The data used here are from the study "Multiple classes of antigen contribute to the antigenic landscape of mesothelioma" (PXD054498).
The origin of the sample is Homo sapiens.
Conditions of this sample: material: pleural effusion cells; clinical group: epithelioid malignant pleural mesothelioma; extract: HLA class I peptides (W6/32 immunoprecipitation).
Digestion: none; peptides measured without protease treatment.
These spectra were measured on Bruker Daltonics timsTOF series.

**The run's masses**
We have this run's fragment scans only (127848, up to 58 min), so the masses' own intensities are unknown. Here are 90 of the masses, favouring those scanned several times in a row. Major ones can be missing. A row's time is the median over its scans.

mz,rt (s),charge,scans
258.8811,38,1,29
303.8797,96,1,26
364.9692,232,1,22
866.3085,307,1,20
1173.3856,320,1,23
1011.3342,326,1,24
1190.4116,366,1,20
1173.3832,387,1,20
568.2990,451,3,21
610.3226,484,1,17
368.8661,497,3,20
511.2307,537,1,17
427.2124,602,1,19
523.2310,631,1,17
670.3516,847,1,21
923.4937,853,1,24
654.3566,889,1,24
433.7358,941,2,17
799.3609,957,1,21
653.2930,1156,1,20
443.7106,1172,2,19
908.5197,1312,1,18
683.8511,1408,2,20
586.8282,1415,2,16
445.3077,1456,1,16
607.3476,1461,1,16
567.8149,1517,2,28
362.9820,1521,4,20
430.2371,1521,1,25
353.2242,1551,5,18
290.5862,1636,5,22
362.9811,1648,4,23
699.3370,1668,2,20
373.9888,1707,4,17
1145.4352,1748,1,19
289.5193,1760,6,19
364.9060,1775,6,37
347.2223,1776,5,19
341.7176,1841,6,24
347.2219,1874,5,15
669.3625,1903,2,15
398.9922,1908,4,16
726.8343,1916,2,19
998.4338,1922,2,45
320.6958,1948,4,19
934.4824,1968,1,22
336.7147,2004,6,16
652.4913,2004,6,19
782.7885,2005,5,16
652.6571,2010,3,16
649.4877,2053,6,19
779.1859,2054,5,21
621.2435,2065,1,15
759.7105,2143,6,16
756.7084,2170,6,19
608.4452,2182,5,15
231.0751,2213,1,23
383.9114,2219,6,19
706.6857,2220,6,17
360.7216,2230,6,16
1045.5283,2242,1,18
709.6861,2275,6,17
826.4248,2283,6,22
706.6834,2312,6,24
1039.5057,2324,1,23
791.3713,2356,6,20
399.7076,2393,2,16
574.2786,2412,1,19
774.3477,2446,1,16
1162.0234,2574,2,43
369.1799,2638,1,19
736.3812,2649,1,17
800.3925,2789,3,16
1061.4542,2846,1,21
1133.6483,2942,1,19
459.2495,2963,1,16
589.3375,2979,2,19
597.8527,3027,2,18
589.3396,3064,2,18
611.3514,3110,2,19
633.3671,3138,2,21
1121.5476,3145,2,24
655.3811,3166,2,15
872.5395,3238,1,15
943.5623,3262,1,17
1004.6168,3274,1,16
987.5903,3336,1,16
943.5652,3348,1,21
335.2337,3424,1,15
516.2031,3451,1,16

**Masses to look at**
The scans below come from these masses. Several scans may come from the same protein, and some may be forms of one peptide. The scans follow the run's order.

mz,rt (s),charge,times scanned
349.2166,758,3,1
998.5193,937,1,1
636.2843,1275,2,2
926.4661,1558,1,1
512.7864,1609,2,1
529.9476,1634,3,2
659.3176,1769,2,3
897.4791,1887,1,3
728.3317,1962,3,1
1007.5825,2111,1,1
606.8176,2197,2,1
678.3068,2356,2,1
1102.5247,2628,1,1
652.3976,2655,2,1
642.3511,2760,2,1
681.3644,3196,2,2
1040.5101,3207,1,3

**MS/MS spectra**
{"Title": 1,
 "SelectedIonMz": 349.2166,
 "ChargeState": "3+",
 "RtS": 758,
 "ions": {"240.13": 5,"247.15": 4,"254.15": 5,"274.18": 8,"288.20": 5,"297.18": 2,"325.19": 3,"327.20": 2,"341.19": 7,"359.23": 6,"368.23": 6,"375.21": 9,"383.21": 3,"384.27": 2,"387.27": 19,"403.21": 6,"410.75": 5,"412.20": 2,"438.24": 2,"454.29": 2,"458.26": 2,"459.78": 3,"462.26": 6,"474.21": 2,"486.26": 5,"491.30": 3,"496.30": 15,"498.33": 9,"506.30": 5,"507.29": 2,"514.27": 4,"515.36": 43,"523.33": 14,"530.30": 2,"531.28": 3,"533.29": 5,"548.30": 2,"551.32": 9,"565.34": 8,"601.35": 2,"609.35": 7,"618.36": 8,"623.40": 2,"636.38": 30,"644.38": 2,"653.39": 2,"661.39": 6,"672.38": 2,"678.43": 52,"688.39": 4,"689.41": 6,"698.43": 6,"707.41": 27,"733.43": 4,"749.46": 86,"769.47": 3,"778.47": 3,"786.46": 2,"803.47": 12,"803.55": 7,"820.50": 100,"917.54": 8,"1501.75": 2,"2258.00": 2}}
Peak annotations:
  240.13 int PAA
  288.20 y2
  297.18 b3
  368.23 b4
  384.27 int KVR
  387.27 y3
  410.75 y7++
  462.26 int AYKV
  498.33 y4-NH3
  514.27 b5-NH3
  515.36 y4
  523.33 precursor++
  531.28 b5
  661.39 y5-NH3
  678.43 y5
  749.46 y6
  803.47 y7-NH3
  820.50 y7
  917.54 y8
Assignment: KPAAYKVRL
How sure: 0.99

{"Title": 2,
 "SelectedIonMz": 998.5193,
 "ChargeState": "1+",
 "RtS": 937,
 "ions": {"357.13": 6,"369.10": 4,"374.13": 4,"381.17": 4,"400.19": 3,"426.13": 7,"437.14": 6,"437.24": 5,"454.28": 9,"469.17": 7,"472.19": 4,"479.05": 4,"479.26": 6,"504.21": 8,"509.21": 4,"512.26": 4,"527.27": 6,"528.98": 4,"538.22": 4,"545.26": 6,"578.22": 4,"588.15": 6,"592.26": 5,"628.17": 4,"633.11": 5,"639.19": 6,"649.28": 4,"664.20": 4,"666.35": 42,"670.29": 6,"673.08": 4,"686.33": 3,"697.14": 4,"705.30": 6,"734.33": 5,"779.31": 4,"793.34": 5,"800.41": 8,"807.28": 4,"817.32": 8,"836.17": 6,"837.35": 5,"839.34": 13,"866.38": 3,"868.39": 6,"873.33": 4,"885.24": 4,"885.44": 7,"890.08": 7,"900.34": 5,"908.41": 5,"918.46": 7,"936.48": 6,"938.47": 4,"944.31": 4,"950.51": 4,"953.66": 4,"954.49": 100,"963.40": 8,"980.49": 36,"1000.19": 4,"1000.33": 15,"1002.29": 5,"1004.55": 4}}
Peak annotations:
  437.24 b4-NH3
  454.28 b4
  545.26 y5
  666.35 b6
  800.41 y7
  980.49 precursor-H2O
Assignment: TPRVPDNSL
How sure: 0.90

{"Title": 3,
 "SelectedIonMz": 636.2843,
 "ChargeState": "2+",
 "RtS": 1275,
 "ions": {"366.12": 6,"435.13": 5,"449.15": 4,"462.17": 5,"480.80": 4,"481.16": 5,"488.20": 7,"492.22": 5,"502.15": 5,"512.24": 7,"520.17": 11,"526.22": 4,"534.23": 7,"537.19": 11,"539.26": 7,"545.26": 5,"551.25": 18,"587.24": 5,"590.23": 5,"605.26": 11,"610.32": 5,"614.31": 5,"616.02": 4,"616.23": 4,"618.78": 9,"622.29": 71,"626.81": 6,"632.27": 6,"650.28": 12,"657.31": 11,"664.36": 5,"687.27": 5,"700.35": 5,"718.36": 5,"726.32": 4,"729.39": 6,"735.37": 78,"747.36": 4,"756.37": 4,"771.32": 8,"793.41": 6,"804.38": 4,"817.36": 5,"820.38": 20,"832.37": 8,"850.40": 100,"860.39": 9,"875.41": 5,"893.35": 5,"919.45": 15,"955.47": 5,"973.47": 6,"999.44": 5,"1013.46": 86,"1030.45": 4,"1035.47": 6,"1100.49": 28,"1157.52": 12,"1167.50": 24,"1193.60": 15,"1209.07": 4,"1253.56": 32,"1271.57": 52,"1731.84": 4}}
Peak annotations:
  366.12 int SYD
  520.17 b5-NH3
  534.23 y4-NH3
  537.19 b5
  551.25 y4
  605.26 y5-NH3
  622.29 y5
  632.27 b6-H2O
  650.28 b6
  718.36 y6-NH3
  735.37 y6
  850.40 y7
  1013.46 y8
  1100.49 y9
  1157.52 y10
  1271.57 precursor
Assignment: NGSYDLANRDF
How sure: 0.99

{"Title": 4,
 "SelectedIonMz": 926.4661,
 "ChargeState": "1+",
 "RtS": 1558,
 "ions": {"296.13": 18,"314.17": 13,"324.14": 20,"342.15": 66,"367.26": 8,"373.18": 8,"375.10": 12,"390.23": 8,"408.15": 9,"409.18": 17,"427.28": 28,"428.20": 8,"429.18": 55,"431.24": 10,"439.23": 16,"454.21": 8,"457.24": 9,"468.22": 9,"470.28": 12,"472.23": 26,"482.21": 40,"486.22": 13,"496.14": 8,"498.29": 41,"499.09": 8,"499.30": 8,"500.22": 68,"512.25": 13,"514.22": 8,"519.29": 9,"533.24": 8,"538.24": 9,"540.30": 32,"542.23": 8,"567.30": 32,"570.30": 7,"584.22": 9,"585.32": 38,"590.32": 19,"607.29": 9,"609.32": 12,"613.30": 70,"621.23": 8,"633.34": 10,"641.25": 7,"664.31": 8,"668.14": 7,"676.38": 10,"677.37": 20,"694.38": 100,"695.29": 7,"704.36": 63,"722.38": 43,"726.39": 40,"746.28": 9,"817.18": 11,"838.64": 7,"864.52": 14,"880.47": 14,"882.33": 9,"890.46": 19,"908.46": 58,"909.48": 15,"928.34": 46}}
Peak annotations:
  296.13 int ASH
  314.17 b3
  324.14 y2-H2O
  342.15 y2
  429.18 y3
  482.21 y4-H2O
  498.29 b5
  499.30 b5 isotope
  500.22 y4
  567.30 b6-H2O
  585.32 b6
  613.30 y5
  694.38 a7
  704.36 b7-H2O
  722.38 b7
  726.39 y6
  908.46 precursor-H2O
Assignment: AEIIASHW
How sure: 0.99

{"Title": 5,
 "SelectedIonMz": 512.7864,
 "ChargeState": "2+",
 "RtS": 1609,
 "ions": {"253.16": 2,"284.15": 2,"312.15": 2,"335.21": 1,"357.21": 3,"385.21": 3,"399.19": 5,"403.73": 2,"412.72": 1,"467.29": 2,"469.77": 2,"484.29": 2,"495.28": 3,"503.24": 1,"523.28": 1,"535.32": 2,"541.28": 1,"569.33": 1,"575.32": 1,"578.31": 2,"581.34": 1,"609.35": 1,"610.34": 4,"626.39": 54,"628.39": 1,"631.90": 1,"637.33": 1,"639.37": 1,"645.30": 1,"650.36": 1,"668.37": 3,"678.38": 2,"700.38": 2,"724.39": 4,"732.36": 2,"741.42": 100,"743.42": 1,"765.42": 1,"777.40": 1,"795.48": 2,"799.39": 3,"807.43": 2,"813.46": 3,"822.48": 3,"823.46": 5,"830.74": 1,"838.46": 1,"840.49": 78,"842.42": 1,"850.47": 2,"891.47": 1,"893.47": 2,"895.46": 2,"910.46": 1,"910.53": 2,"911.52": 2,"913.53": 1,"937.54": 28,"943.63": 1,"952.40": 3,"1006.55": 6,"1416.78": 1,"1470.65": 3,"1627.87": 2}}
Peak annotations:
  284.15 b3
  312.15 int PVD
  357.21 y3
  385.21 int DIR
  399.19 b4
  484.29 int VDIR
  581.34 int PVDIR
  609.35 y5-NH3
  626.39 y5
  650.36 b6-H2O
  668.37 b6
  678.38 int PVDIRP
  724.39 y6-NH3
  741.42 y6
  765.42 b7
  822.48 y7-H2O
  823.46 y7-NH3
  840.49 y7
  893.47 b8
  937.54 y8
Assignment: SPVDIRPQL
How sure: 0.99

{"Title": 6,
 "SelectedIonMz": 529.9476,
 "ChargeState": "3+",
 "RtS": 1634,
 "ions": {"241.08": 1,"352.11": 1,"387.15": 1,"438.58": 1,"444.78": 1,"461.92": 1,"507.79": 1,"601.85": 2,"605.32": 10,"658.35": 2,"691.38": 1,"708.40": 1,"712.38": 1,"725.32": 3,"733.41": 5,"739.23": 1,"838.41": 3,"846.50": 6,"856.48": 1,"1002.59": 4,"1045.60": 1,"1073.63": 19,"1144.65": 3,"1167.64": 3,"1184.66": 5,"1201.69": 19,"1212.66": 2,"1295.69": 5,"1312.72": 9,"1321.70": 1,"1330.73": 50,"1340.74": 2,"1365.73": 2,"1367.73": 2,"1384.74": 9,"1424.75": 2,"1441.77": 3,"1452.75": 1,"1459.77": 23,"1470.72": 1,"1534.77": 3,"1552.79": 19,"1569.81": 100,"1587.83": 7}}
Peak annotations:
  241.08 b2-NH3
  387.15 b3
  605.32 y4
  733.41 y5
  846.50 y6
  1002.59 y7
  1073.63 y8
  1184.66 y9-NH3
  1201.69 y9
  1312.72 y10-H2O
  1330.73 y10
  1365.73 b11-H2O
  1441.77 y11-H2O
  1459.77 y11
  1587.83 precursor
Assignment: QEEQARLKMRLW
How sure: 0.99

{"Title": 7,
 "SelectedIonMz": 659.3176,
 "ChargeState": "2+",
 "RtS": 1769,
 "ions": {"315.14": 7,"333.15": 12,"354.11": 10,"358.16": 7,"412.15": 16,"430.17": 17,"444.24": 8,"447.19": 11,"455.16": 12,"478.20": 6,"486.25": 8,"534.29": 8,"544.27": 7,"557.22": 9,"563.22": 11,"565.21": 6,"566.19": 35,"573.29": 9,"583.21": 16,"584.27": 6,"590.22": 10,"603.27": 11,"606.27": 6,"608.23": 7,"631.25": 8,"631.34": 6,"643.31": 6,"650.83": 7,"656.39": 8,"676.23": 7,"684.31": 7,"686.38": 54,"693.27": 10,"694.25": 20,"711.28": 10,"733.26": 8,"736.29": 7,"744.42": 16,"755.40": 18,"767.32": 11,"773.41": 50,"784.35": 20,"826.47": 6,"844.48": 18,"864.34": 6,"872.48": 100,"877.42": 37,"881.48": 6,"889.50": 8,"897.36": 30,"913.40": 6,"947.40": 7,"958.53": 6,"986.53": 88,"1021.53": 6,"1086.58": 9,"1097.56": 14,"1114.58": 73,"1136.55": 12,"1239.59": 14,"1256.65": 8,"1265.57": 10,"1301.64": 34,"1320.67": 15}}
Peak annotations:
  534.29 b4
  631.34 b5
  744.42 b6
  767.32 y6-NH3
  784.35 y6
  913.40 y7
  1021.53 b8
  1136.55 b9
Assignment: KYLEPLYNDY
How sure: 0.90
Likely co-fragmented peptide: SEIRSISVNQW (2+), giving y2 333.15, y3 447.19, b5 573.29, b6 686.38, b7 773.41, b8 872.48, b9 986.53, b10 1114.58

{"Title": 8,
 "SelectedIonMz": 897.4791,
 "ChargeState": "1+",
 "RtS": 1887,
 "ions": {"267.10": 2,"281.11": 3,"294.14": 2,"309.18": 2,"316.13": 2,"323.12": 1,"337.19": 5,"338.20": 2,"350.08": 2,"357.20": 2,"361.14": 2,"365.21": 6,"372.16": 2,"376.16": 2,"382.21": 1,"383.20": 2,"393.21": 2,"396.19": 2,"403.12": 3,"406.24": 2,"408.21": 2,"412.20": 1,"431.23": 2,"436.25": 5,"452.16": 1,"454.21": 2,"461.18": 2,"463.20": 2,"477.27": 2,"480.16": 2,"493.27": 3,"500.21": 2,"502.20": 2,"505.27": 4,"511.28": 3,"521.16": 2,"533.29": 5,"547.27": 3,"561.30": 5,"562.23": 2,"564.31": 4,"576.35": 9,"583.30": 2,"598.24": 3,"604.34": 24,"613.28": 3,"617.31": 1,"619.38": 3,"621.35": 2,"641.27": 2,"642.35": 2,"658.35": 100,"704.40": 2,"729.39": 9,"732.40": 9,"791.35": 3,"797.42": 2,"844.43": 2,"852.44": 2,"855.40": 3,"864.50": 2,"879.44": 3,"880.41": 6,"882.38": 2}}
Peak annotations:
  294.14 y2
  309.18 a4
  337.19 b4
  365.21 int PPAV
  393.21 y3
  477.27 a6
  493.27 int PPAVQ
  505.27 b6
  561.30 y5
  576.35 a7
  604.34 b7
  658.35 y6
  704.40 a8
  729.39 y7
  732.40 b8
Assignment: APAPPAVQF
How sure: 0.95

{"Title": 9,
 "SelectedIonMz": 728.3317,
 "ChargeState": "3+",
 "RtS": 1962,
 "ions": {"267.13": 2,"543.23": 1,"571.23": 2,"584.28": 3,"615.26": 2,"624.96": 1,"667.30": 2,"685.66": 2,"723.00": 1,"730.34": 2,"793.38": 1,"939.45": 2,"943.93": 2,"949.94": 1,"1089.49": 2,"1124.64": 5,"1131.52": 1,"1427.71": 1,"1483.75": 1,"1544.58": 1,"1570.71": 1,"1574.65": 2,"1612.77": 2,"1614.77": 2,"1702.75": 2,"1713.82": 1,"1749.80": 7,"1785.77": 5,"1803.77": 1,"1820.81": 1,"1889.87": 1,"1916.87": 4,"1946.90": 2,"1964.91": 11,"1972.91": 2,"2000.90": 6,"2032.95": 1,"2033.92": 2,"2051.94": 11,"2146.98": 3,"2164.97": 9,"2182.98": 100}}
Peak annotations:
  267.13 y2
  543.23 a6
  571.23 b6
  939.45 y17++
  949.94 b18-H2O++
  1574.65 b15
  1612.77 y14
  1702.75 b16
  1749.80 y15
  1785.77 b17-H2O
  1803.77 b17
  1820.81 y16
  1916.87 b18
  1946.90 y18-H2O
  1964.91 y18
  2000.90 b19-NH3
  2033.92 y19-H2O
  2051.94 y19
  2182.98 precursor
Assignment: MSSGAHGEEGSARMWKTLTF
How sure: 0.99

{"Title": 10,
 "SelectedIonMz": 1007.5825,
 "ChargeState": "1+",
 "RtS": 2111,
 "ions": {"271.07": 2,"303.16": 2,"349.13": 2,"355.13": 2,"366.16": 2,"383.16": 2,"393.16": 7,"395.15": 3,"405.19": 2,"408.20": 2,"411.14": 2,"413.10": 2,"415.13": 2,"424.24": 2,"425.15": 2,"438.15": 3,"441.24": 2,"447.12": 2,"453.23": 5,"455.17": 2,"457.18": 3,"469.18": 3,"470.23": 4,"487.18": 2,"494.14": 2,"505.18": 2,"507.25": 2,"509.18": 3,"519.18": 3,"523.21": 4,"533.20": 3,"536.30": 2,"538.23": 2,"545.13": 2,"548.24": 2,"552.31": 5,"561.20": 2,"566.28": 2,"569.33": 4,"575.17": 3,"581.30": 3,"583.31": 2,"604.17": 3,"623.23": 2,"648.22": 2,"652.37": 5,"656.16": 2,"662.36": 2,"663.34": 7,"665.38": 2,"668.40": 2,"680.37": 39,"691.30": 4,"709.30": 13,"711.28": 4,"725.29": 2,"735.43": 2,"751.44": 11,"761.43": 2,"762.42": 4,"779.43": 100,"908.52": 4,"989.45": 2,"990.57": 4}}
Peak annotations:
  552.31 b6
  581.30 int PLGGQQ
  652.37 a7
  662.36 b7-H2O
  663.34 b7-NH3
  680.37 b7
  751.44 a8
  761.43 b8-H2O
  779.43 b8
  908.52 y9
Assignment: VPLGGQQVPL
How sure: 0.90

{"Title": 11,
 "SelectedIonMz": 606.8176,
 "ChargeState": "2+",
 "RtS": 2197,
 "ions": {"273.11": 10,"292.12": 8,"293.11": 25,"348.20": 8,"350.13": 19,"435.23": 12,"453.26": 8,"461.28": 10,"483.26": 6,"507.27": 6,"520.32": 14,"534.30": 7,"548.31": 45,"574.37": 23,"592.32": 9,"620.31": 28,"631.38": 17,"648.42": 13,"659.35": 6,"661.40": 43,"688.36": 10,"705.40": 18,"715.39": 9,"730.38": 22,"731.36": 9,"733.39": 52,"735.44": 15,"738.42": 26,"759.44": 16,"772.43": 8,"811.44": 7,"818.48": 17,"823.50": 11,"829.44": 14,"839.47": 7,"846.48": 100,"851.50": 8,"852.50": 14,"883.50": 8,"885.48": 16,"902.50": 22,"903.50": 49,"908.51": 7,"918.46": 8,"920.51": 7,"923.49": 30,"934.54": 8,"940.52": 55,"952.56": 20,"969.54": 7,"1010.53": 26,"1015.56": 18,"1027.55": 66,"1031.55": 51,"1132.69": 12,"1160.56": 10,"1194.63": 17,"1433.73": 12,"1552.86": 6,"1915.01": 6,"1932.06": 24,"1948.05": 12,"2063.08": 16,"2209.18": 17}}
Peak annotations:
  273.11 b3
  292.12 y2-H2O
  293.11 y2-NH3
  348.20 int PLH
  350.13 y3-NH3
  435.23 int SPLH
  461.28 int PLHI
  507.27 b10-H2O++
  574.37 int PLHIL
  592.32 a6
  620.31 b6
  631.38 int PLHILG
  705.40 a7
  715.39 b7-H2O
  730.38 y6
  733.39 b7
  818.48 a8
  829.44 b8-NH3
  846.48 b8
  885.48 b9-H2O
  903.50 b9
  923.49 y8-NH3
  940.52 y8
  1010.53 y9-NH3
  1027.55 y9
  1031.55 b10
Assignment: GQSPLHILGQY
How sure: 0.99

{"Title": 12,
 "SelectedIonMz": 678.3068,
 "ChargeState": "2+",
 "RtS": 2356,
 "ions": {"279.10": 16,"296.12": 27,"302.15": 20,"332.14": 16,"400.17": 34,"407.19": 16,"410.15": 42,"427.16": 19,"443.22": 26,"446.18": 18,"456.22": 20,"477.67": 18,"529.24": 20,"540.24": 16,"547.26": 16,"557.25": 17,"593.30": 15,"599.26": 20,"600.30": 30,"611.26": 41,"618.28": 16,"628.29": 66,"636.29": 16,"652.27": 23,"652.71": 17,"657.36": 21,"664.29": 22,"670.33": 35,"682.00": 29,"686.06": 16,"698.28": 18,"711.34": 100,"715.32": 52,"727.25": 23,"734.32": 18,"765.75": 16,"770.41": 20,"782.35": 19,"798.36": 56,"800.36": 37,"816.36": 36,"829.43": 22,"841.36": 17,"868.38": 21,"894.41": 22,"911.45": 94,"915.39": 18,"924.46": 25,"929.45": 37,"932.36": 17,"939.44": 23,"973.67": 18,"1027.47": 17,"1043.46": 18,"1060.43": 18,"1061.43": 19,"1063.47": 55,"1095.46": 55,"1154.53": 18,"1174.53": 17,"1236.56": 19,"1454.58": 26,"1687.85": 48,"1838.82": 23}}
Peak annotations:
  279.10 y2-NH3
  296.12 y2
  427.16 y3
  540.24 y4
  557.25 b5
  611.26 b6-NH3
  628.29 b6
  698.28 b7-NH3
  715.32 b7
  798.36 b8-H2O
  816.36 b8
  911.45 b9-H2O
  929.45 b9
  1043.46 b10-NH3
  1174.53 b11
Assignment: AEELNASTLMNY
How sure: 0.99

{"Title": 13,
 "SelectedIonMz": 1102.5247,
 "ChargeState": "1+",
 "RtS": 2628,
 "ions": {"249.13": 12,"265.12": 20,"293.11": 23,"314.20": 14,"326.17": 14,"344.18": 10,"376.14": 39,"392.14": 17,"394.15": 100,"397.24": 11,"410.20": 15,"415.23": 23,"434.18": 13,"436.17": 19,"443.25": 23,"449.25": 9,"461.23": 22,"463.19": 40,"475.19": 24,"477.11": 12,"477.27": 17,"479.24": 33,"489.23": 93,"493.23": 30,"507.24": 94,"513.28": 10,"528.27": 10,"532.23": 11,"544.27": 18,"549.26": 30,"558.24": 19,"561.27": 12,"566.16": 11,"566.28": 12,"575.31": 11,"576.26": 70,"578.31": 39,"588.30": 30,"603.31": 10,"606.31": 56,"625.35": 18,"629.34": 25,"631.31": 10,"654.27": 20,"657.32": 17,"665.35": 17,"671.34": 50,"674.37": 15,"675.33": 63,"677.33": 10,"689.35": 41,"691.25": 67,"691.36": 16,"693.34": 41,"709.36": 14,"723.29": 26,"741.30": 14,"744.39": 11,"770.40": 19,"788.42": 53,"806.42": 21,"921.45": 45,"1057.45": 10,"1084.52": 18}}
Peak annotations:
  265.12 a2
  293.11 b2
  314.20 int TLV
  326.17 int ETL-H2O
  344.18 int ETL
  394.15 b3
  410.20 y3
  443.25 int ETLV
  479.24 a4
  489.23 b4-H2O
  507.24 b4
  578.31 a5
  588.30 b5-H2O
  606.31 b5
  665.35 a6
  675.33 b6-H2O
  691.36 y6-H2O
  693.34 b6
  709.36 y6
  788.42 b7-H2O
  806.42 b7
  921.45 b8
  1084.52 precursor-H2O
Assignment: YETLVSLDY
How sure: 0.99

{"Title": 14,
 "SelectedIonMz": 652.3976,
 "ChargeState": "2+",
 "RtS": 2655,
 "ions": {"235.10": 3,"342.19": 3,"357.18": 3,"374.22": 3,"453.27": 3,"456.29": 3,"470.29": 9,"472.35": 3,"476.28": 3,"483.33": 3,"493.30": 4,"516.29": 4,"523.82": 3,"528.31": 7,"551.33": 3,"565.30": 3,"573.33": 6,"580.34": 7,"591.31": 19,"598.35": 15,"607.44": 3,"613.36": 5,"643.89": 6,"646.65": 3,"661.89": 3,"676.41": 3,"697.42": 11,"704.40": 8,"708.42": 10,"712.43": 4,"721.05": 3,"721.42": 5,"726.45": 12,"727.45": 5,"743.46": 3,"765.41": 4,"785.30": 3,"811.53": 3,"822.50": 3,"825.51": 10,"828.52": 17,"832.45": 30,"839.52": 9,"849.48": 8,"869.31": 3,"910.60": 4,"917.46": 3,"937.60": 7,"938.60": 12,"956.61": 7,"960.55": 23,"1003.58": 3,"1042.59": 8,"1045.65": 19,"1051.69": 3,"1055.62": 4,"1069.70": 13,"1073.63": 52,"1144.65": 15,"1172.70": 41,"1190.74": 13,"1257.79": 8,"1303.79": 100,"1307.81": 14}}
Peak annotations:
  470.29 y8-NH3++
  472.35 y4
  476.28 b4
  483.33 int LQKL
  528.31 b9-H2O++
  591.31 b5
  643.89 precursor-NH3++
  704.40 b6
  828.52 y7
  832.45 b7
  938.60 y8-H2O
  956.61 y8
  960.55 b8
  1045.65 a9
  1051.69 y9-H2O
  1055.62 b9-H2O
  1069.70 y9
  1073.63 b9
  1172.70 b10
  1303.79 precursor
Assignment: AYLKDLQKLVL
How sure: 0.99

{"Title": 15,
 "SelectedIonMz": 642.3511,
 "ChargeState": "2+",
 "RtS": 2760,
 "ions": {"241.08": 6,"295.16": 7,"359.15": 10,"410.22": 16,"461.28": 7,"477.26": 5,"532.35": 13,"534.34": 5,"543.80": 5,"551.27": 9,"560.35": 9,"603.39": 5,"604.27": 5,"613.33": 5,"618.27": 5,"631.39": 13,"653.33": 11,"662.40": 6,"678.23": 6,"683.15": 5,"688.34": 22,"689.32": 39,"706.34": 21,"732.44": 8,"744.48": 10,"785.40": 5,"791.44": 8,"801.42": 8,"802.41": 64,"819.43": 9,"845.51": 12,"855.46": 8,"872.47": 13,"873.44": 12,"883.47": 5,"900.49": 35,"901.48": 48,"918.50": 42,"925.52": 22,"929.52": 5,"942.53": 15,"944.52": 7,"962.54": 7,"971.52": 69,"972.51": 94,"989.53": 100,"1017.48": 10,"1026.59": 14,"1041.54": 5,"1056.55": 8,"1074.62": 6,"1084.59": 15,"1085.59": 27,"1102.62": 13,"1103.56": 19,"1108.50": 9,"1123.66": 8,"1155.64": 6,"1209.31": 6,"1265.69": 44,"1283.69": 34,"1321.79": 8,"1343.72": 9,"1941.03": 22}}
Peak annotations:
  241.08 b2-NH3
  295.16 y2
  359.15 b3
  410.22 b7++
  461.28 int PLHL
  551.27 b5-H2O
  560.35 int PLHLV
  631.39 int PLHLVA
  688.34 b6-H2O
  689.32 b6-NH3
  706.34 b6
  791.44 a7
  801.42 b7-H2O
  802.41 b7-NH3
  819.43 b7
  900.49 b8-H2O
  901.48 b8-NH3
  918.50 b8
  971.52 b9-H2O
  972.51 b9-NH3
  989.53 b9
  1026.59 y9
  1074.62 a10
  1084.59 b10-H2O
  1085.59 b10-NH3
  1102.62 b10
  1155.64 y10
  1283.69 precursor
Assignment: QETPLHLVALY
How sure: 0.99

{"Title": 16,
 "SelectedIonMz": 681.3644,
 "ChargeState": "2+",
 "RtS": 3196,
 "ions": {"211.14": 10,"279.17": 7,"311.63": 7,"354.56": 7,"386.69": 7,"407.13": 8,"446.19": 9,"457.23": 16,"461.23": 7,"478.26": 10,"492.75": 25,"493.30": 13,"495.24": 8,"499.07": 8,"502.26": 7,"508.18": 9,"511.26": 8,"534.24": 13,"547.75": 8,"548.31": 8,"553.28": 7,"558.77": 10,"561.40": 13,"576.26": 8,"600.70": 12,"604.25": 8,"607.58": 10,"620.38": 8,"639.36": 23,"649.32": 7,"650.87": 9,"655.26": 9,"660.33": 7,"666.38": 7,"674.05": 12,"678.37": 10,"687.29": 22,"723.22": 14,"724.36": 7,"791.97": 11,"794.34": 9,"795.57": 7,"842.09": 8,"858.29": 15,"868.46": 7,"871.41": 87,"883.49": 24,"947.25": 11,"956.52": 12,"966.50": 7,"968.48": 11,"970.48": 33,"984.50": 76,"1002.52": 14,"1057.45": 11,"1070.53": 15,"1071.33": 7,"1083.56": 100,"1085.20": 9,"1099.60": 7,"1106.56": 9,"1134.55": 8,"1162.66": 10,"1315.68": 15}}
Peak annotations:
  279.17 y2
  492.75 b9++
  687.29 b6
  871.41 b8
  966.50 b9-H2O
  984.50 b9
  1083.56 b10
Assignment: AENKDEIALVLF
How sure: 0.90

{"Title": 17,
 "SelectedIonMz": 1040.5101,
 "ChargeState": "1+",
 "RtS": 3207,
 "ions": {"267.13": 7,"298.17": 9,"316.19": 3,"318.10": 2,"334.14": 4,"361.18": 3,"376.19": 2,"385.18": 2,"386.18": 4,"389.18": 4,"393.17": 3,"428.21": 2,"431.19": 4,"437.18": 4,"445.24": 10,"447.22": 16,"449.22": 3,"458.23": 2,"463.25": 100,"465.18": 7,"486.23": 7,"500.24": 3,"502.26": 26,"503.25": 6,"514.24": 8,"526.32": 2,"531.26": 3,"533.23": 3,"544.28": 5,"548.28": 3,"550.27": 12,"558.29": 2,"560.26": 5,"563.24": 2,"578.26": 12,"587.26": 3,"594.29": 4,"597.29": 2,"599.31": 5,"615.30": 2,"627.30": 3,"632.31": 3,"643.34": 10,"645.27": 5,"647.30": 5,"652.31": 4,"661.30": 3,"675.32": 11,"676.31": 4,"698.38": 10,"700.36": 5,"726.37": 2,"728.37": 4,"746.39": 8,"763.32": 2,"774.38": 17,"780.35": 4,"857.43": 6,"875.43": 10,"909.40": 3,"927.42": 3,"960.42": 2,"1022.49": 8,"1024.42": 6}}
Peak annotations:
  298.17 int PVT
  334.14 int FEG
  385.18 int GMPV
  445.24 y4-H2O
  447.22 b4
  463.25 y4
  465.18 int FEGM
  550.27 a5
  560.26 b5-H2O
  578.26 b5
  594.29 y5
  675.32 b6
  676.31 b6 isotope
  746.39 a7
  774.38 b7
  780.35 y7
  875.43 b8
  909.40 y8-H2O
  927.42 y8
  1022.49 precursor-H2O
Assignment: IFEGMPVTF
How sure: 0.99

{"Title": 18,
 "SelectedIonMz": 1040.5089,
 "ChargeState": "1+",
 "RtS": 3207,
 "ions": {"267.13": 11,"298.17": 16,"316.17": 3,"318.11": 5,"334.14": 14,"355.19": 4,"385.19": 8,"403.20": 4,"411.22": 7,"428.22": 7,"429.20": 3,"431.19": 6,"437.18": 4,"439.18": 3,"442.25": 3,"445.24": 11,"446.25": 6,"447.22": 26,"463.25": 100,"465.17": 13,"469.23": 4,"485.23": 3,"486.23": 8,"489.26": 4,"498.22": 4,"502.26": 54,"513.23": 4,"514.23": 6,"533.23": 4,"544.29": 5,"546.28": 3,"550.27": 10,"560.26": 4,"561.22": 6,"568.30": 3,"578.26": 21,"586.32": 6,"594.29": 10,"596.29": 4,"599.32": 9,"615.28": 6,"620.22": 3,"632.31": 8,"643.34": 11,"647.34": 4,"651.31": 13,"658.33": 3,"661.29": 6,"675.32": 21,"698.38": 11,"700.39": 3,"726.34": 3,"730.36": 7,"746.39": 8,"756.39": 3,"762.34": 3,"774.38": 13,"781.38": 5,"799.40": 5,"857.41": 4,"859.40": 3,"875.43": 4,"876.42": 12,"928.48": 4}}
Same precursor as scan 17 and at about the same time. Shared peaks include scan 17's b4, b5, b6, b7, b8, y4 and y5.
Peak annotations:
  267.13 y2
  298.17 int PVT
  318.11 int EGM
  334.14 int FEG
  385.19 int GMPV
  445.24 y4-H2O
  447.22 b4
  463.25 y4
  465.17 int FEGM
  550.27 a5
  560.26 b5-H2O
  578.26 b5
  594.29 y5
  651.31 y6
  675.32 b6
  746.39 a7
  762.34 y7-H2O
  774.38 b7
  857.41 b8-H2O
  875.43 b8
Assignment: IFEGMPVTF
How sure: 0.99

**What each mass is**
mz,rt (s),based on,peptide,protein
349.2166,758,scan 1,KPAAYKVRL,CIC
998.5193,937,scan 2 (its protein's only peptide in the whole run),TPRVPDNSL,TNFAIP1 (rests on one peptide)
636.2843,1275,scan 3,NGSYDLANRDF,DICER1
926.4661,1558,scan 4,AEIIASHW,ANKFY1
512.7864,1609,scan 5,SPVDIRPQL,CA9
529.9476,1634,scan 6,QEEQARLKMRLW,IFI35
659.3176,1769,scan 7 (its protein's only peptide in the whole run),KYLEPLYNDY,PRPF38A (rests on one peptide)
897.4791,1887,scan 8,APAPPAVQF,CIC
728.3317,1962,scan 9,MSSGAHGEEGSARMWKTLTF,COX6A1
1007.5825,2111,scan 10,VPLGGQQVPL,IFI35
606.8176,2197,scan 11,GQSPLHILGQY,ANKFY1
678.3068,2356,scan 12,AEELNASTLMNY,ANKFY1
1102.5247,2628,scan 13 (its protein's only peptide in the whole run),YETLVSLDY,ZNF783 (or a close relative) (rests on one peptide)
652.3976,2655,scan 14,AYLKDLQKLVL,SHOC2
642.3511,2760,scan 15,QETPLHLVALY,ANKFY1
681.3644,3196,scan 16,AENKDEIALVLF,XRCC5
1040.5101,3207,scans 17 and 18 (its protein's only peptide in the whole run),IFEGMPVTF,PALLD (rests on one peptide)

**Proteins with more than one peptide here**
- Scans 1 and 8: 2 peptides of Protein capicua homolog (CIC, Q96RK0). These scans cover residues 292-300 and 1681-1689 of its 2517 residues.
- Scans 4, 11, 12 and 15: 4 peptides of Rabankyrin-5 (ANKFY1, Q9P2R3). These scans cover residues 174-185, 187-194, 323-333 and 1006-1016 of its 1169 residues.
- Scans 6 and 10: 2 peptides of Interferon-induced 35 kDa protein (IFI35, P80217). These scans cover residues 13-24 and 200-209 of its 286 residues.